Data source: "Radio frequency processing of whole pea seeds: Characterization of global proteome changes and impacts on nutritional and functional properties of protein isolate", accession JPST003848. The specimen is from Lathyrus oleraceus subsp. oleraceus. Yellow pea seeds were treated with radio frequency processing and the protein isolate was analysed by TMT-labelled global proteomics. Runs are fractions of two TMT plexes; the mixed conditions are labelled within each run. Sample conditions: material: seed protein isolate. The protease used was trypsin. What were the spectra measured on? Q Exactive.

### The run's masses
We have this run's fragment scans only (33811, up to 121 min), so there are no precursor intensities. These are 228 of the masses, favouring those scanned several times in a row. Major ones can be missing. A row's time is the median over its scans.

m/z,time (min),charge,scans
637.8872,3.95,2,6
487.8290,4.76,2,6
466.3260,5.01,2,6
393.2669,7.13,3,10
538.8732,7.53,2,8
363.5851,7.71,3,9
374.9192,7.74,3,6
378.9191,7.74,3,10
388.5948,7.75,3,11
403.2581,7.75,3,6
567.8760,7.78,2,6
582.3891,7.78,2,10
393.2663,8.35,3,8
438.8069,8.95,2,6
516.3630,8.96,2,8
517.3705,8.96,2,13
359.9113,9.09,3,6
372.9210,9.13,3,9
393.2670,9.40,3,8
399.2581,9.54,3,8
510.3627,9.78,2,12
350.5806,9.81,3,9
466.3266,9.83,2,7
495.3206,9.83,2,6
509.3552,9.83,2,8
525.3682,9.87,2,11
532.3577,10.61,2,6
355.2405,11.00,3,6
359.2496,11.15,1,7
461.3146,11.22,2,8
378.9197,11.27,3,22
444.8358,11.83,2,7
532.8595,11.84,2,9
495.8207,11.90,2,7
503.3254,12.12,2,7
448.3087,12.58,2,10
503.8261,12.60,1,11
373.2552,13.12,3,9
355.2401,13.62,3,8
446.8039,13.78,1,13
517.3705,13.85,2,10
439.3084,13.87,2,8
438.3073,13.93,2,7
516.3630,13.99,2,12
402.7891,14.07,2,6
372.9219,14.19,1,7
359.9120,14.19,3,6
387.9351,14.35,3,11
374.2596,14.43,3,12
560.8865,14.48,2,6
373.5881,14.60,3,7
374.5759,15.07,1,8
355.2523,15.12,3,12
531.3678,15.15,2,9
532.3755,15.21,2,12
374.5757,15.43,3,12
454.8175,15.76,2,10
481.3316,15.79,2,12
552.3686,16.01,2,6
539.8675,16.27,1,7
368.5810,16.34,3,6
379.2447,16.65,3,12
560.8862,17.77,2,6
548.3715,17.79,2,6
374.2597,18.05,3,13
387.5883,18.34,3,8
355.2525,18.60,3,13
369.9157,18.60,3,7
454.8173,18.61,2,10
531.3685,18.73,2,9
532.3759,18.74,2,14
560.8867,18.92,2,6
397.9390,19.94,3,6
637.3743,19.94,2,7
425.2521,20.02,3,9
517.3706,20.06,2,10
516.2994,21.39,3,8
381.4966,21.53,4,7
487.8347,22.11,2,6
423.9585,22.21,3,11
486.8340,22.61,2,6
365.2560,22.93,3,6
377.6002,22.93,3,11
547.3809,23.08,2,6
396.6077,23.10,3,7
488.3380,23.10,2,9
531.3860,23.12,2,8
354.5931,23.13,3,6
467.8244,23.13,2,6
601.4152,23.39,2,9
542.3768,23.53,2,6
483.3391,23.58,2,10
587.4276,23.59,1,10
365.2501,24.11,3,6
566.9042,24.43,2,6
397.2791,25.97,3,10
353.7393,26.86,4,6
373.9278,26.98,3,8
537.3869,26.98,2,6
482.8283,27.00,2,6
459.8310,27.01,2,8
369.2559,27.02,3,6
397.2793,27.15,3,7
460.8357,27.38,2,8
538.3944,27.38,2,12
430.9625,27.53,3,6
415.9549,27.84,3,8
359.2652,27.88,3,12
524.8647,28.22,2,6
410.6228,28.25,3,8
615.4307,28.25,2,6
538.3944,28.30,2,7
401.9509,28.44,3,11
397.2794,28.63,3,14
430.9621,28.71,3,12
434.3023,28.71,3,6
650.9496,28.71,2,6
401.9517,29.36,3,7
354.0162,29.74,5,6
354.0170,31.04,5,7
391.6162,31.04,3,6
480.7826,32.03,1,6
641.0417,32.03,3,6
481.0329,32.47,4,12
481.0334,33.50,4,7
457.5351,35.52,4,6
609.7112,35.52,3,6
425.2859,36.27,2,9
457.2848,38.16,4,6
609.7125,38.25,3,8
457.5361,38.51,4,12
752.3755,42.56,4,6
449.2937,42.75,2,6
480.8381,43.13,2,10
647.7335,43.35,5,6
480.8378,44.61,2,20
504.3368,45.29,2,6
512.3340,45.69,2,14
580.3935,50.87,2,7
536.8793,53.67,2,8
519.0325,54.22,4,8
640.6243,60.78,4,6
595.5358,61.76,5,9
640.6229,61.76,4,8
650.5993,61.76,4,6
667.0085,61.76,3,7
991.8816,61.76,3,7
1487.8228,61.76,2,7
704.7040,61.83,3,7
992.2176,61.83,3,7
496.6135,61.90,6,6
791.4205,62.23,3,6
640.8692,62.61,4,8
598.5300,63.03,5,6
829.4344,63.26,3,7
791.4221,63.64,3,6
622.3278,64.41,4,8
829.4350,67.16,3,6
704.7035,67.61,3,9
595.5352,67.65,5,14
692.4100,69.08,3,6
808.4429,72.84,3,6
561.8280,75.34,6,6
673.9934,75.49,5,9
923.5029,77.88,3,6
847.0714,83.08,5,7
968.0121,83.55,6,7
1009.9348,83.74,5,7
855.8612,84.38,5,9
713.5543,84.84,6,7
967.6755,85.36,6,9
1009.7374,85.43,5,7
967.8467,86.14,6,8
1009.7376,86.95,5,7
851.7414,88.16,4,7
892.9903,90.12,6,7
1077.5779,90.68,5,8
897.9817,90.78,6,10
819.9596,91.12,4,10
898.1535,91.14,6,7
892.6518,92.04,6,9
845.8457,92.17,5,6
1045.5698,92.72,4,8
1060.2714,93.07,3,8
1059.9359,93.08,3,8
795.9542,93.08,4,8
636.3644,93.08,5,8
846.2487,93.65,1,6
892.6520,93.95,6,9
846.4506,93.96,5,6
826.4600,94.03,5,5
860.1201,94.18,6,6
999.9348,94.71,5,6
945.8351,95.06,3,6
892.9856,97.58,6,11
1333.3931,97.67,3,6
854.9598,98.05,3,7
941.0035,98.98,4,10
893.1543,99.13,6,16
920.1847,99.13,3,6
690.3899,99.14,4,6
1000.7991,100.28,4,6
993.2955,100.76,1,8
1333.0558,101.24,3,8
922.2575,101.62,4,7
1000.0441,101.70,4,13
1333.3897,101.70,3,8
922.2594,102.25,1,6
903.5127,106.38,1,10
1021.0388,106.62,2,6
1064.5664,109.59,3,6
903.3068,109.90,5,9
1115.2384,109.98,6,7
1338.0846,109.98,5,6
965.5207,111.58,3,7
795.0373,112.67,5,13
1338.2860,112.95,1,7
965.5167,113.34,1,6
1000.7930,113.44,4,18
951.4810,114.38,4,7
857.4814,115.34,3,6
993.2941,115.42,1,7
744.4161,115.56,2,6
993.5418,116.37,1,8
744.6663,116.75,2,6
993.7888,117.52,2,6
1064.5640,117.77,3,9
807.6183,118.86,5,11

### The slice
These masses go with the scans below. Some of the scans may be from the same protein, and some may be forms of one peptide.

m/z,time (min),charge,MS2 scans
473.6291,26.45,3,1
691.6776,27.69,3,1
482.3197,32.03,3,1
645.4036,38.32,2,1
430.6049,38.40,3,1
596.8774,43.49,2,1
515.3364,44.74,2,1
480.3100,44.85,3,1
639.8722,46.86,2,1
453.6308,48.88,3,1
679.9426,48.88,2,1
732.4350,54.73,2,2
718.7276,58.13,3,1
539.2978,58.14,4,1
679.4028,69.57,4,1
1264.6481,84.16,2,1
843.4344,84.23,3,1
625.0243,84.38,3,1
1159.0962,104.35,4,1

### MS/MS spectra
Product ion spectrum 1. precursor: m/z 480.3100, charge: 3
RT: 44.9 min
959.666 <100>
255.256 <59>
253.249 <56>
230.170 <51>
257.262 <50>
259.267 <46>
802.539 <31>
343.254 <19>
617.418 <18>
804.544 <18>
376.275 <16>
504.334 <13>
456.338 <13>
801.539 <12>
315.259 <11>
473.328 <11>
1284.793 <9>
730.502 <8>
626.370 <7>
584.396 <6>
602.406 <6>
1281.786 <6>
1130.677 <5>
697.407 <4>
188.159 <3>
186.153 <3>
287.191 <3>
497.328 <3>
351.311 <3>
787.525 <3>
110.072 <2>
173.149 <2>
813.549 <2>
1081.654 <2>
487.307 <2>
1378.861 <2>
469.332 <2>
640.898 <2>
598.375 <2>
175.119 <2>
Top candidate: [TMT6plex]-GPLEALRPK[TMT6plex]
Certainty: 90%
Could also be: none close
Source protein: Uncharacterized protein (KIW84_040264, A0A9D5API2)
Peak assignments:
230.170: whole tag
287.191: b1
376.275: y1
469.332: a3
473.328: y2
497.328: b3
598.375: a4
626.370: b4
697.407: b5
813.549: y5

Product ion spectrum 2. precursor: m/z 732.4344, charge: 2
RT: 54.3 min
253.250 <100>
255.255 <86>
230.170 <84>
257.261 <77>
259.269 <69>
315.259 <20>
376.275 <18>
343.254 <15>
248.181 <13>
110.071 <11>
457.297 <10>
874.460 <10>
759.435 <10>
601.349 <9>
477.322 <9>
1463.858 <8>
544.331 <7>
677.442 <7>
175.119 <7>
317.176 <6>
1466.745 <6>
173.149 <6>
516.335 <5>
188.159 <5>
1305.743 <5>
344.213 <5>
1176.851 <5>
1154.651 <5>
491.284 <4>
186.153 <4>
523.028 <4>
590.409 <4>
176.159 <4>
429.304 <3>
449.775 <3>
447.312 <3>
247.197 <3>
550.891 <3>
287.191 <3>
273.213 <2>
Top candidate: [TMT6plex]-INSGWSITK[TMT6plex]
Certainty: 99%
Could also be: none close
Source protein: FAS1 domain-containing protein (KIW84_020073, A0A9D4Y829)
Peak assignments:
230.170: whole tag
315.259: a1
343.254: b1
376.275: y1
429.304: a2
457.297: b2
477.322: y2
516.335: a3
544.331: b3
590.409: y3
601.349: b4
677.442: y4
874.460: b6
1463.858: p

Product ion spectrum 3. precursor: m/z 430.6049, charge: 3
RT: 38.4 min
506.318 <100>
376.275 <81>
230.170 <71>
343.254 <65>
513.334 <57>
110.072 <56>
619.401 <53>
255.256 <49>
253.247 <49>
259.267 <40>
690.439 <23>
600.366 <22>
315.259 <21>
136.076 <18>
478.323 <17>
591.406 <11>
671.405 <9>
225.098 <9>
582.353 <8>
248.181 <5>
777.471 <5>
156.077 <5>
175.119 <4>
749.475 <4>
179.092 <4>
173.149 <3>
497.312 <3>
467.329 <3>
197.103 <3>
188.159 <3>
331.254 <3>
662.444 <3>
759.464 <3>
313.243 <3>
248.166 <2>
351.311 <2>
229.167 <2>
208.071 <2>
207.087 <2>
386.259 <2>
Top candidate: [TMT6plex]-LYLASHK[TMT6plex]
Certainty: 99%
Could also be: none close
Source protein: O-fucosyltransferase family protein (KIW84_051590, A0A9D4WLG4)
Peak assignments:
110.072: imm(H)
136.076: imm(Y)
197.103: internal SH-CO
207.087: internal SH-H2O
225.098: internal SH
230.170: whole tag
315.259: a1
343.254: b1
376.275: y1
478.323: a2
506.318: b2
513.334: y2
582.353: y3-H2O
591.406: a3
600.366: y3
619.401: b3
662.444: a4
671.405: y4
690.439: b4
749.475: a5
759.464: b5-H2O
777.471: b5

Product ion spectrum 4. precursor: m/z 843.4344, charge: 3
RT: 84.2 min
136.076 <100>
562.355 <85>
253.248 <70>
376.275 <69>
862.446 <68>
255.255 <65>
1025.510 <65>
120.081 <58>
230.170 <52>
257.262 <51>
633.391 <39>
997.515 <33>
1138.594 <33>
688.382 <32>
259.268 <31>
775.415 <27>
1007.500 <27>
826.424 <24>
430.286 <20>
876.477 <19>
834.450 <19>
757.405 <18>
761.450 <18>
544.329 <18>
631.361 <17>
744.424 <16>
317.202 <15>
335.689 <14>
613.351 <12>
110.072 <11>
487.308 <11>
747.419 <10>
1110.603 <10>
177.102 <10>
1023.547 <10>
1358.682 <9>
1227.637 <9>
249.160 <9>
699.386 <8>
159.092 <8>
Top candidate: [TMT6plex]-SIGGSGSSYLYGFFDQAWK[TMT6plex]
Certainty: 99%
Could also be: none close
Source protein: Proteasome subunit beta (KIW84_050865, A0A9D4WIJ8)
Peak assignments:
120.081: imm(F)
136.076: imm(Y)
159.092: imm(W)
230.170: whole tag
317.202: b1
376.275: y1
430.286: b2
487.308: b3
544.329: b4
562.355: y2
613.351: b5-H2O
631.361: b5
633.391: y3
688.382: b6
744.424: y4-NH3
747.419: a7
757.405: b7-H2O
761.450: y4
775.415: b7
834.450: a8
862.446: b8
876.477: y5
997.515: a9
1007.500: b9-H2O
1023.547: y6
1025.510: b9
1110.603: a10
1138.594: b10
1227.637: y8
1358.682: b12

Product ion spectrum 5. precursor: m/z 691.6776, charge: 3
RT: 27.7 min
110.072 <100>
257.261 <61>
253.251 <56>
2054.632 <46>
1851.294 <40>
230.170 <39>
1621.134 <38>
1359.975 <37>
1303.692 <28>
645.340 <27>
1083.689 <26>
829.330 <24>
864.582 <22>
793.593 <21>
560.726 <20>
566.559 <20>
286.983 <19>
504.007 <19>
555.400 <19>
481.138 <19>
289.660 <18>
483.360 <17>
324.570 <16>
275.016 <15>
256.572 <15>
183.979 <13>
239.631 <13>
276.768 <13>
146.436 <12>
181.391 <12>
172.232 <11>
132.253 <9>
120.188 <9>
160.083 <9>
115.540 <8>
Top candidate: not identified

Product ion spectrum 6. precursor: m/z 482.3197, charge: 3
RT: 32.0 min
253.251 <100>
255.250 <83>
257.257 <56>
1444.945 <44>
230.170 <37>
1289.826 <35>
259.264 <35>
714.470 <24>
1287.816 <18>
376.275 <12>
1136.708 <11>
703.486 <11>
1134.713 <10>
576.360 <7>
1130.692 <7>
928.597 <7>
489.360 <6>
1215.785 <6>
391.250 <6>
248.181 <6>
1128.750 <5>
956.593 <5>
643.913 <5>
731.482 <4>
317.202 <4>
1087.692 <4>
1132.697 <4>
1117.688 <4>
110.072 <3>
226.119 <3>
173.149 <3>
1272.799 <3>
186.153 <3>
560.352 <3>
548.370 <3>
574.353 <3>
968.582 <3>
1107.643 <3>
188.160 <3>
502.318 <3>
Top candidate: [TMT6plex]-SGK[TMT6plex]PQLK[TMT6plex]
Certainty: 90%
Could also be: none close
Source protein: 2,3-bisphosphoglycerate-independent phosphoglycerate mutase (KIW84_033850, A0A9D5B3P8)
Peak assignments:
230.170: whole tag
317.202: b1
376.275: y1
489.360: y2
703.486: a3
714.470: y4
731.482: b3
928.597: a5
956.593: b5
1128.750: y6
1444.945: p

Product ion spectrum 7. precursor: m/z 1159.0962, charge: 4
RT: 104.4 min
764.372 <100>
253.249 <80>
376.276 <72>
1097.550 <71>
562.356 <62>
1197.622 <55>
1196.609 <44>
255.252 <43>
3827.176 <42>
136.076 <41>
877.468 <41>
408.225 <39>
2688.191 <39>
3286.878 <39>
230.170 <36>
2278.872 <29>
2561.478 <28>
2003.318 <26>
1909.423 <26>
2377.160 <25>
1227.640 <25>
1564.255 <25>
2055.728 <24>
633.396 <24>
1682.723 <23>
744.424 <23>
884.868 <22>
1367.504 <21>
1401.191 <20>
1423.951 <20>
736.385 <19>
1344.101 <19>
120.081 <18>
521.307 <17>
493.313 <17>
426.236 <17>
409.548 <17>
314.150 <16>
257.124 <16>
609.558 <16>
Top candidate: [TMT6plex]-YEGGQIYGVPLGGTIVQQPFSIGGSGSSYLYGFFDQAWK[TMT6plex] isolated at M+1
Certainty: 55%
Could also be: anything else 45%
Source protein: Proteasome subunit beta (KIW84_050865, A0A9D4WIJ8), if the peptide is right
Peak assignments:
120.081: imm(F)
136.076: imm(Y)
230.170: whole tag
376.276: y1
426.236: internal PLGGT
562.356: y2
633.396: y3
736.385: a5
744.424: y4-NH3
764.372: b5
877.468: b6
1097.550: b8
1196.609: b9
1197.622: b9 isotope
1227.640: y8

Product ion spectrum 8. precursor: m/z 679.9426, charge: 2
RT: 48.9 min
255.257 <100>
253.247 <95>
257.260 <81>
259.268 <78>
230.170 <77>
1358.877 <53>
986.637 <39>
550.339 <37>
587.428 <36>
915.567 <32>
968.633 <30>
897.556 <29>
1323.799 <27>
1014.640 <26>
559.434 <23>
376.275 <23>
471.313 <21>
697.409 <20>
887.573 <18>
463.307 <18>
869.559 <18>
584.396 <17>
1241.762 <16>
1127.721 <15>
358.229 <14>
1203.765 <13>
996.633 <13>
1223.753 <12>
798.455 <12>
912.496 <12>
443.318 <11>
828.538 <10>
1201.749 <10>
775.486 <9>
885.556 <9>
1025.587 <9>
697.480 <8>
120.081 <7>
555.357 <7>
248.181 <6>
Top candidate: [TMT6plex]-AGIIISQAK[TMT6plex]
Certainty: 90%
Could also be: none close
Source protein: Amine oxidase (KIW84_053182, A0A9D4WPS3)
Peak assignments:
230.170: whole tag
358.229: b2
376.275: y1
443.318: a3
471.313: b3
584.396: b4
697.480: b5
775.486: y5
1358.877: p

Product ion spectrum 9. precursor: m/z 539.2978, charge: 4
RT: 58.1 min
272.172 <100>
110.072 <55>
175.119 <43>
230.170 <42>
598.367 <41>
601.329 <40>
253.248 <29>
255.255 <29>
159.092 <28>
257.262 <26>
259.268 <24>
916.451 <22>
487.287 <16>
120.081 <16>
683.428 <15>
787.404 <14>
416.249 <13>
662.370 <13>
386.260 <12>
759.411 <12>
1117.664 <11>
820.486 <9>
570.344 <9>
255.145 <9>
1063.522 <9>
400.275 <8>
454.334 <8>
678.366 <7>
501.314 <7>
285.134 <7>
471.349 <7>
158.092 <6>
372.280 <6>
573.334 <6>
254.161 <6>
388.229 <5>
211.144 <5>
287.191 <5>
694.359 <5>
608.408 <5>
Top candidate: [TMT6plex]-WANWEFHLK[TMT6plex]PDPR
Certainty: 99%
Could also be: none close
Source protein: Amine oxidase (KIW84_053182, A0A9D4WPS3)
Peak assignments:
110.072: imm(H)
120.081: imm(F)
158.092: y1-NH3
159.092: imm(W)
175.119: y1
230.170: whole tag
254.161: y2-H2O
255.145: y2-NH3
272.172: y2
285.134: internal FH
416.249: b1
471.349: internal LK[TMT6plex]
487.287: b2
570.344: internal K[TMT6plex]PD
573.334: a3
601.329: b3
608.408: internal HLK[TMT6plex]
683.428: internal LK[TMT6plex]PD
759.411: a4
787.404: b4
916.451: b5
1063.522: b6

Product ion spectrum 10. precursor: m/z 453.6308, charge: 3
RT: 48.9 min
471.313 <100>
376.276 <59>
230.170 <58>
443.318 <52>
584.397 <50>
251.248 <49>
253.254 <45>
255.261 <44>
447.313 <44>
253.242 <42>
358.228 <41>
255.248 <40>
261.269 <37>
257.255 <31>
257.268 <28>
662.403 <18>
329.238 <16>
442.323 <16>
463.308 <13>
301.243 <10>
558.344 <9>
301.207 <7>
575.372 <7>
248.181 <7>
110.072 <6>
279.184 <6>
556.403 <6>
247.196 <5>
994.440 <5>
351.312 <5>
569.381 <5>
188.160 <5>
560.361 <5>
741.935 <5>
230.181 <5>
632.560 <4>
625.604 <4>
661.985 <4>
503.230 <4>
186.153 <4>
Same neutral mass as scan 8, in a different charge state and at about the same time. Shared peaks include scan 8's b2, b3, b4 and y1.
Top candidate: [TMT6plex]-AGIIISQAK[TMT6plex]
Certainty: 99%
Could also be: none close
Source protein: Amine oxidase (KIW84_053182, A0A9D4WPS3)
Peak assignments:
230.170: whole tag
301.207: b1
358.228: b2
376.276: y1
443.318: a3
447.313: y2
471.313: b3
556.403: a4
558.344: y3-NH3
575.372: y3
584.397: b4
662.403: y4

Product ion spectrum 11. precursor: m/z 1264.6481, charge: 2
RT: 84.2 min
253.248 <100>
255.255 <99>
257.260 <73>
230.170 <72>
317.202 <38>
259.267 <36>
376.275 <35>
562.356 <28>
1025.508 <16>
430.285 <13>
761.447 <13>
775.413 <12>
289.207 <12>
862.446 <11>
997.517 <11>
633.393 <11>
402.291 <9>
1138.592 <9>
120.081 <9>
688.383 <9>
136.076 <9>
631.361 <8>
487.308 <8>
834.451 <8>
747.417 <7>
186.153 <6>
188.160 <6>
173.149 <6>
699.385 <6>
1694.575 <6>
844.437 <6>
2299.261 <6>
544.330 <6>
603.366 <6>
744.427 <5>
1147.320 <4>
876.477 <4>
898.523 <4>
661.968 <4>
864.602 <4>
Same neutral mass as scan 4, at another charge and at about the same time. Recurring here: that scan's b8, b9, b10, y1, y2, y3, y4 and y5.
Top candidate: [TMT6plex]-SIGGSGSSYLYGFFDQAWK[TMT6plex]
Certainty: 99%
Could also be: none close
Source protein: Proteasome subunit beta (KIW84_050865, A0A9D4WIJ8)
Peak assignments:
120.081: imm(F)
136.076: imm(Y)
230.170: whole tag
289.207: a1
317.202: b1
376.275: y1
402.291: a2
430.285: b2
487.308: b3
544.330: b4
562.356: y2
603.366: a5
631.361: b5
633.393: y3
688.383: b6
744.427: y4-NH3
747.417: a7
761.447: y4
775.413: b7
834.451: a8
844.437: b8-H2O
862.446: b8
876.477: y5
997.517: a9
1025.508: b9
1138.592: b10

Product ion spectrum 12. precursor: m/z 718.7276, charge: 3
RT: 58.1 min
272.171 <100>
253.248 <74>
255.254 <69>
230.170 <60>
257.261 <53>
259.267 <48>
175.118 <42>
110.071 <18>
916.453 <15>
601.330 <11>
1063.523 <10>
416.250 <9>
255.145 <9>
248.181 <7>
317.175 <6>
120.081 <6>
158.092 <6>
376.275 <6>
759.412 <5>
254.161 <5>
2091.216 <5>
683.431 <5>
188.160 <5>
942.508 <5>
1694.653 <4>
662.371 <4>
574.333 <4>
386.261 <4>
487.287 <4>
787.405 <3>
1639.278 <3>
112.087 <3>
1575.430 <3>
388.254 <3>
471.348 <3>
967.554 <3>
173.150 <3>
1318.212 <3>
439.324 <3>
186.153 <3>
Same neutral mass as scan 9, at another charge and at about the same time. Shared peaks include scan 9's b1, b2, b3, b4, b5, b6, y1 and y2.
Top candidate: [TMT6plex]-WANWEFHLK[TMT6plex]PDPR
Certainty: 99%
Could also be: none close
Source protein: Amine oxidase (KIW84_053182, A0A9D4WPS3)
Peak assignments:
110.071: imm(H)
112.087: imm(R-NH3)
120.081: imm(F)
158.092: y1-NH3
175.118: y1
230.170: whole tag
254.161: y2-H2O
255.145: y2-NH3
272.171: y2
388.254: a1
416.250: b1
487.287: b2
601.330: b3
683.431: internal LK[TMT6plex]PD
759.412: a4
787.405: b4
916.453: b5
1063.523: b6

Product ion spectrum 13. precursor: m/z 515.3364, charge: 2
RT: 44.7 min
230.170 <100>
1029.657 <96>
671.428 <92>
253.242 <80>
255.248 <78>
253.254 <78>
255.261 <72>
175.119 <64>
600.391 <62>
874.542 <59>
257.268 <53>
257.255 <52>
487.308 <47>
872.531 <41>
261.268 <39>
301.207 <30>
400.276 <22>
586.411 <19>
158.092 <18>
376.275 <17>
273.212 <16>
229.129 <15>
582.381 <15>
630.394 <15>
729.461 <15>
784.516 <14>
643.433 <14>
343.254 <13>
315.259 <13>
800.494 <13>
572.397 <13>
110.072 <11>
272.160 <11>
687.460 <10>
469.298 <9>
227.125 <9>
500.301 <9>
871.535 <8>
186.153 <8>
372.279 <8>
Top candidate: [TMT6plex]-AVSLAIAR
Certainty: 99%
Could also be: none close
Source protein: Proteasome subunit beta (KIW84_050865, A0A9D4WIJ8)
Peak assignments:
158.092: y1-NH3
175.119: y1
229.129: y2-NH3
230.170: whole tag
272.160: internal SLA
273.212: a1
301.207: b1
372.279: a2
400.276: b2
469.298: b3-H2O
487.308: b3
572.397: a4
582.381: b4-H2O
600.391: b4
630.394: y6
643.433: a5
671.428: b5
729.461: y7
784.516: b6
1029.657: p

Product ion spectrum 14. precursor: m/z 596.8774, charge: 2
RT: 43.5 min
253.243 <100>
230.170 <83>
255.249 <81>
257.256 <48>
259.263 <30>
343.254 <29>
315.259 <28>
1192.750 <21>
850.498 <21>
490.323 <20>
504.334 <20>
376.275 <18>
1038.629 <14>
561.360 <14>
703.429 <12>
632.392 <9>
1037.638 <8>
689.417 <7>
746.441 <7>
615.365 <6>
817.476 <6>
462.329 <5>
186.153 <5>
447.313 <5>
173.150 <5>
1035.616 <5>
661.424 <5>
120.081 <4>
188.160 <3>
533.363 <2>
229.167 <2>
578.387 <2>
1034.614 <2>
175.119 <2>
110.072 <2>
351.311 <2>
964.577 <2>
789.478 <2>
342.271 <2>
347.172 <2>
Top candidate: [TMT6plex]-IFAQGAK[TMT6plex]
Certainty: 99%
Could also be: none close
Source protein: 2,3-bisphosphoglycerate-independent phosphoglycerate mutase (KIW84_033850, A0A9D5B3P8)
Peak assignments:
120.081: imm(F)
230.170: whole tag
315.259: a1
343.254: b1
347.172: internal FAQ
376.275: y1
447.313: y2
462.329: a2
490.323: b2
504.334: y3
533.363: a3
561.360: b3
615.365: y4-NH3
632.392: y4
661.424: a4
689.417: b4
703.429: y5
746.441: b5
789.478: a6
817.476: b6
850.498: y6
1192.750: p

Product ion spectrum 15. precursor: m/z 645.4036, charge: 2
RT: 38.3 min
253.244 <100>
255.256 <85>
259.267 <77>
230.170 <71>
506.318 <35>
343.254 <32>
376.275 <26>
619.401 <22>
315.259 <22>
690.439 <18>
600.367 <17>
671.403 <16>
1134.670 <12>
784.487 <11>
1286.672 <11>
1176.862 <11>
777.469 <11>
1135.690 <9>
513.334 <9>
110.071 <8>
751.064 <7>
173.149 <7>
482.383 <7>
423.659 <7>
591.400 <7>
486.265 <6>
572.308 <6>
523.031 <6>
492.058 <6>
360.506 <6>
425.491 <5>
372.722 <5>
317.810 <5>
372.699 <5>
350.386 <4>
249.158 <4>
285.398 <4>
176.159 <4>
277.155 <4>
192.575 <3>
Same neutral mass as scan 3, at another charge and at about the same time. The peaks in common include that scan's b2, b3, b4, b5, y1, y2, y3 and y4.
Top candidate: [TMT6plex]-LYLASHK[TMT6plex]
Certainty: 99%
Could also be: none close
Source protein: O-fucosyltransferase family protein (KIW84_051590, A0A9D4WLG4)
Peak assignments:
110.071: imm(H)
230.170: whole tag
315.259: a1
343.254: b1
376.275: y1
506.318: b2
513.334: y2
591.400: a3
600.367: y3
619.401: b3
671.403: y4
690.439: b4
777.469: b5
784.487: y5

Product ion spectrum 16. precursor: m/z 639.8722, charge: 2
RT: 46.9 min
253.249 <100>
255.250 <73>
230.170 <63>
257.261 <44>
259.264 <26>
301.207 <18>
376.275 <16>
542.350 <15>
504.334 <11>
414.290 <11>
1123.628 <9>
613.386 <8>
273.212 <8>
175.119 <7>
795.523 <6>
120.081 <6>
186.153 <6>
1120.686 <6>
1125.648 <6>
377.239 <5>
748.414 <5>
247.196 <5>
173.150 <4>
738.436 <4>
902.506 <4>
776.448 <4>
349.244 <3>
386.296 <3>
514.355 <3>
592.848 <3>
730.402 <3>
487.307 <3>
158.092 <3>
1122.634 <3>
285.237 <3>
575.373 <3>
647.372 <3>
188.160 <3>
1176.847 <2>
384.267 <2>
Top candidate: [TMT6plex]-FVNGTIVGSR
Certainty: 90%
Could also be: none close
Source protein: Protein TOC75, chloroplastic (TOC75, Q43715)
Peak assignments:
120.081: imm(F)
158.092: y1-NH3
175.119: y1
230.170: whole tag
349.244: a1
377.239: b1
647.372: b4
730.402: b5-H2O
748.414: b5
902.506: y9

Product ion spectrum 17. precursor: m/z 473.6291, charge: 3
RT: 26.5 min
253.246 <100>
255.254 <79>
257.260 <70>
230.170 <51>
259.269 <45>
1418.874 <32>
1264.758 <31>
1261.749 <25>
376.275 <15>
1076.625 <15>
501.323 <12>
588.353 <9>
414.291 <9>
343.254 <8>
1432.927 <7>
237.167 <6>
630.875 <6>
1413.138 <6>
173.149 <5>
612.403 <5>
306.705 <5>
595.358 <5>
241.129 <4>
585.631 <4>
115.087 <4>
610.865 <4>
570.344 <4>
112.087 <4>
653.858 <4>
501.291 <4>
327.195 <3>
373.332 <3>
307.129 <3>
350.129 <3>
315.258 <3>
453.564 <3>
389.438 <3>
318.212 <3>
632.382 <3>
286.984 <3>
Top candidate: [TMT6plex]-LASSTTRPK[TMT6plex]
Certainty: 90%
Could also be: none close
Source protein: 3-hydroxybutyryl-CoA dehydrogenase (KIW84_044366, A0A9D4XI31)
Peak assignments:
112.087: imm(R-NH3)
230.170: whole tag
237.167: y2++
306.705: y3-NH3++
315.258: a1
343.254: b1
376.275: y1
414.291: b2
501.323: b3
570.344: b4-H2O
588.353: b4
612.403: y3-NH3
1076.625: y8
1418.874: p

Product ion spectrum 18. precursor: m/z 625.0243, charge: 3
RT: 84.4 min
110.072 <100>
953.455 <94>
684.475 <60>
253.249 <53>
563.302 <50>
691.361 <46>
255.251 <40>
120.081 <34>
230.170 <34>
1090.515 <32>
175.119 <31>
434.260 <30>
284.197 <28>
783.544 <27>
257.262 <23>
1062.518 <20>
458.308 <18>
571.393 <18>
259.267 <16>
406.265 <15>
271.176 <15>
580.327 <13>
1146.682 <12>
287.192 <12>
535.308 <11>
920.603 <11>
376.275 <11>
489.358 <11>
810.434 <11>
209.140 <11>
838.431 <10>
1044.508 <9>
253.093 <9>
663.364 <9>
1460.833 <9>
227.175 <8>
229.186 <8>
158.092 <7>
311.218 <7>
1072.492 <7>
Top candidate: [TMT6plex]-GFEQFDHVLLGLLR
Certainty: 99%
Could also be: none close
Source protein: Transportin-1 (KIW84_066257, A0A9D4WHM3)
Peak assignments:
110.072: imm(H)
120.081: imm(F)
158.092: y1-NH3
175.119: y1
227.175: internal LL
230.170: whole tag
253.093: internal DH
271.176: y2-NH3
284.197: internal LLG
287.192: b1
406.265: a2
434.260: b2
458.308: y4
535.308: a3
563.302: b3
571.393: y5
663.364: a4
684.475: y6
691.361: b4
783.544: y7
810.434: a5
838.431: b5
920.603: y8
953.455: b6
1062.518: a7
1090.515: b7

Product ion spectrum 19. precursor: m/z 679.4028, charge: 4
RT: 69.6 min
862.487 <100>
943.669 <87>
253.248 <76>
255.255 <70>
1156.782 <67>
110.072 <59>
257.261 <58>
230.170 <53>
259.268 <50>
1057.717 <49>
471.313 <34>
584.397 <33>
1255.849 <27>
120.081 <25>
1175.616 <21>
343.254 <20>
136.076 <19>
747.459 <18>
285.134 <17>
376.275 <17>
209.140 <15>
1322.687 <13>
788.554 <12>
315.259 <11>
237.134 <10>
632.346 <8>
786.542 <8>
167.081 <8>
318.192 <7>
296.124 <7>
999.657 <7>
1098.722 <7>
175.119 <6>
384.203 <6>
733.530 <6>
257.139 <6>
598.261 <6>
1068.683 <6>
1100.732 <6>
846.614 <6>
Top candidate: [TMT6plex]-LQLYDPSEFHVVNPLK[TMT6plex]K[TMT6plex]
Certainty: 99%
Could also be: none close
Source protein: Amine oxidase (KIW84_053182, A0A9D4WPS3)
Peak assignments:
110.072: imm(H)
120.081: imm(F)
136.076: imm(Y)
209.140: internal HV-CO
230.170: whole tag
237.134: internal HV
257.139: internal FH-CO
285.134: internal FH
315.259: a1
343.254: b1
376.275: y1
384.203: internal FHV
471.313: b2
584.397: b3
598.261: internal PSEFH
733.530: y2
747.459: b4
846.614: y3
862.487: b5
943.669: y4
1057.717: y5
1156.782: y6
1175.616: b8
1255.849: y7
1322.687: b9

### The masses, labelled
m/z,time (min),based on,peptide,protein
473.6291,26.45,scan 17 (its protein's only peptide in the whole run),[TMT6plex]-LASSTTRPK[TMT6plex],3-hydroxybutyryl-CoA dehydrogenase (A0A9D4XI31) (rests on one peptide)
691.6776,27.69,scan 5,unknown,-
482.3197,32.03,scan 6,[TMT6plex]-SGK[TMT6plex]PQLK[TMT6plex],"2,3-bisphosphoglycerate-independent phosphoglycerate mutase (A0A9D5B3P8)"
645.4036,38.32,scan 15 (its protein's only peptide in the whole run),[TMT6plex]-LYLASHK[TMT6plex],O-fucosyltransferase family protein (A0A9D4WLG4) (rests on one peptide)
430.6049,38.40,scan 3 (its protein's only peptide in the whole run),[TMT6plex]-LYLASHK[TMT6plex],O-fucosyltransferase family protein (A0A9D4WLG4) (rests on one peptide)
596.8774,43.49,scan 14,[TMT6plex]-IFAQGAK[TMT6plex],"2,3-bisphosphoglycerate-independent phosphoglycerate mutase (A0A9D5B3P8)"
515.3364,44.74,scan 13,[TMT6plex]-AVSLAIAR,Proteasome subunit beta (A0A9D4WIJ8)
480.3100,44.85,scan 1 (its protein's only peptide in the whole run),[TMT6plex]-GPLEALRPK[TMT6plex],Uncharacterized protein (A0A9D5API2) (rests on one peptide)
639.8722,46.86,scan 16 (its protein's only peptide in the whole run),[TMT6plex]-FVNGTIVGSR,TOC75 (rests on one peptide)
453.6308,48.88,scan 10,[TMT6plex]-AGIIISQAK[TMT6plex],Amine oxidase (A0A9D4WPS3)
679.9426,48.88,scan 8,[TMT6plex]-AGIIISQAK[TMT6plex],Amine oxidase (A0A9D4WPS3)
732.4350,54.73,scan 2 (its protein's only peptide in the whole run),[TMT6plex]-INSGWSITK[TMT6plex],FAS1 domain-containing protein (A0A9D4Y829) (rests on one peptide)
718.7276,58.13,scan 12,[TMT6plex]-WANWEFHLK[TMT6plex]PDPR,Amine oxidase (A0A9D4WPS3)
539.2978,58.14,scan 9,[TMT6plex]-WANWEFHLK[TMT6plex]PDPR,Amine oxidase (A0A9D4WPS3)
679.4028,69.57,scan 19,[TMT6plex]-LQLYDPSEFHVVNPLK[TMT6plex]K[TMT6plex],Amine oxidase (A0A9D4WPS3)
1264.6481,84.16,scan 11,[TMT6plex]-SIGGSGSSYLYGFFDQAWK[TMT6plex],Proteasome subunit beta (A0A9D4WIJ8)
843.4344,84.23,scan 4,[TMT6plex]-SIGGSGSSYLYGFFDQAWK[TMT6plex],Proteasome subunit beta (A0A9D4WIJ8)
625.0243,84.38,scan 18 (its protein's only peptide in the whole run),[TMT6plex]-GFEQFDHVLLGLLR,Transportin-1 (A0A9D4WHM3) (rests on one peptide)
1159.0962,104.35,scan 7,[TMT6plex]-YEGGQIYGVPLGGTIVQQPFSIGGSGSSYLYGFFDQAWK[TMT6plex] isolated at M+1 (uncertain),"Proteasome subunit beta (A0A9D4WIJ8), if the peptide is right"

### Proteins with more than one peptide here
- Scans 4, 11 and 13: 2 peptides of Proteasome subunit beta (KIW84_050865, A0A9D4WIJ8). These scans cover residues 139-157 and 172-179 of its 232 residues. Scan 7 may belong here too.
- Scans 6 and 14: 2 peptides of 2,3-bisphosphoglycerate-independent phosphoglycerate mutase (KIW84_033850, A0A9D5B3P8). These scans cover residues 93-99 and 484-490 of its 558 residues.
- Scans 8, 9, 10, 12 and 19: 3 peptides of Amine oxidase (KIW84_053182, A0A9D4WPS3). These scans cover residues 315-336 and 577-593 of its 732 residues.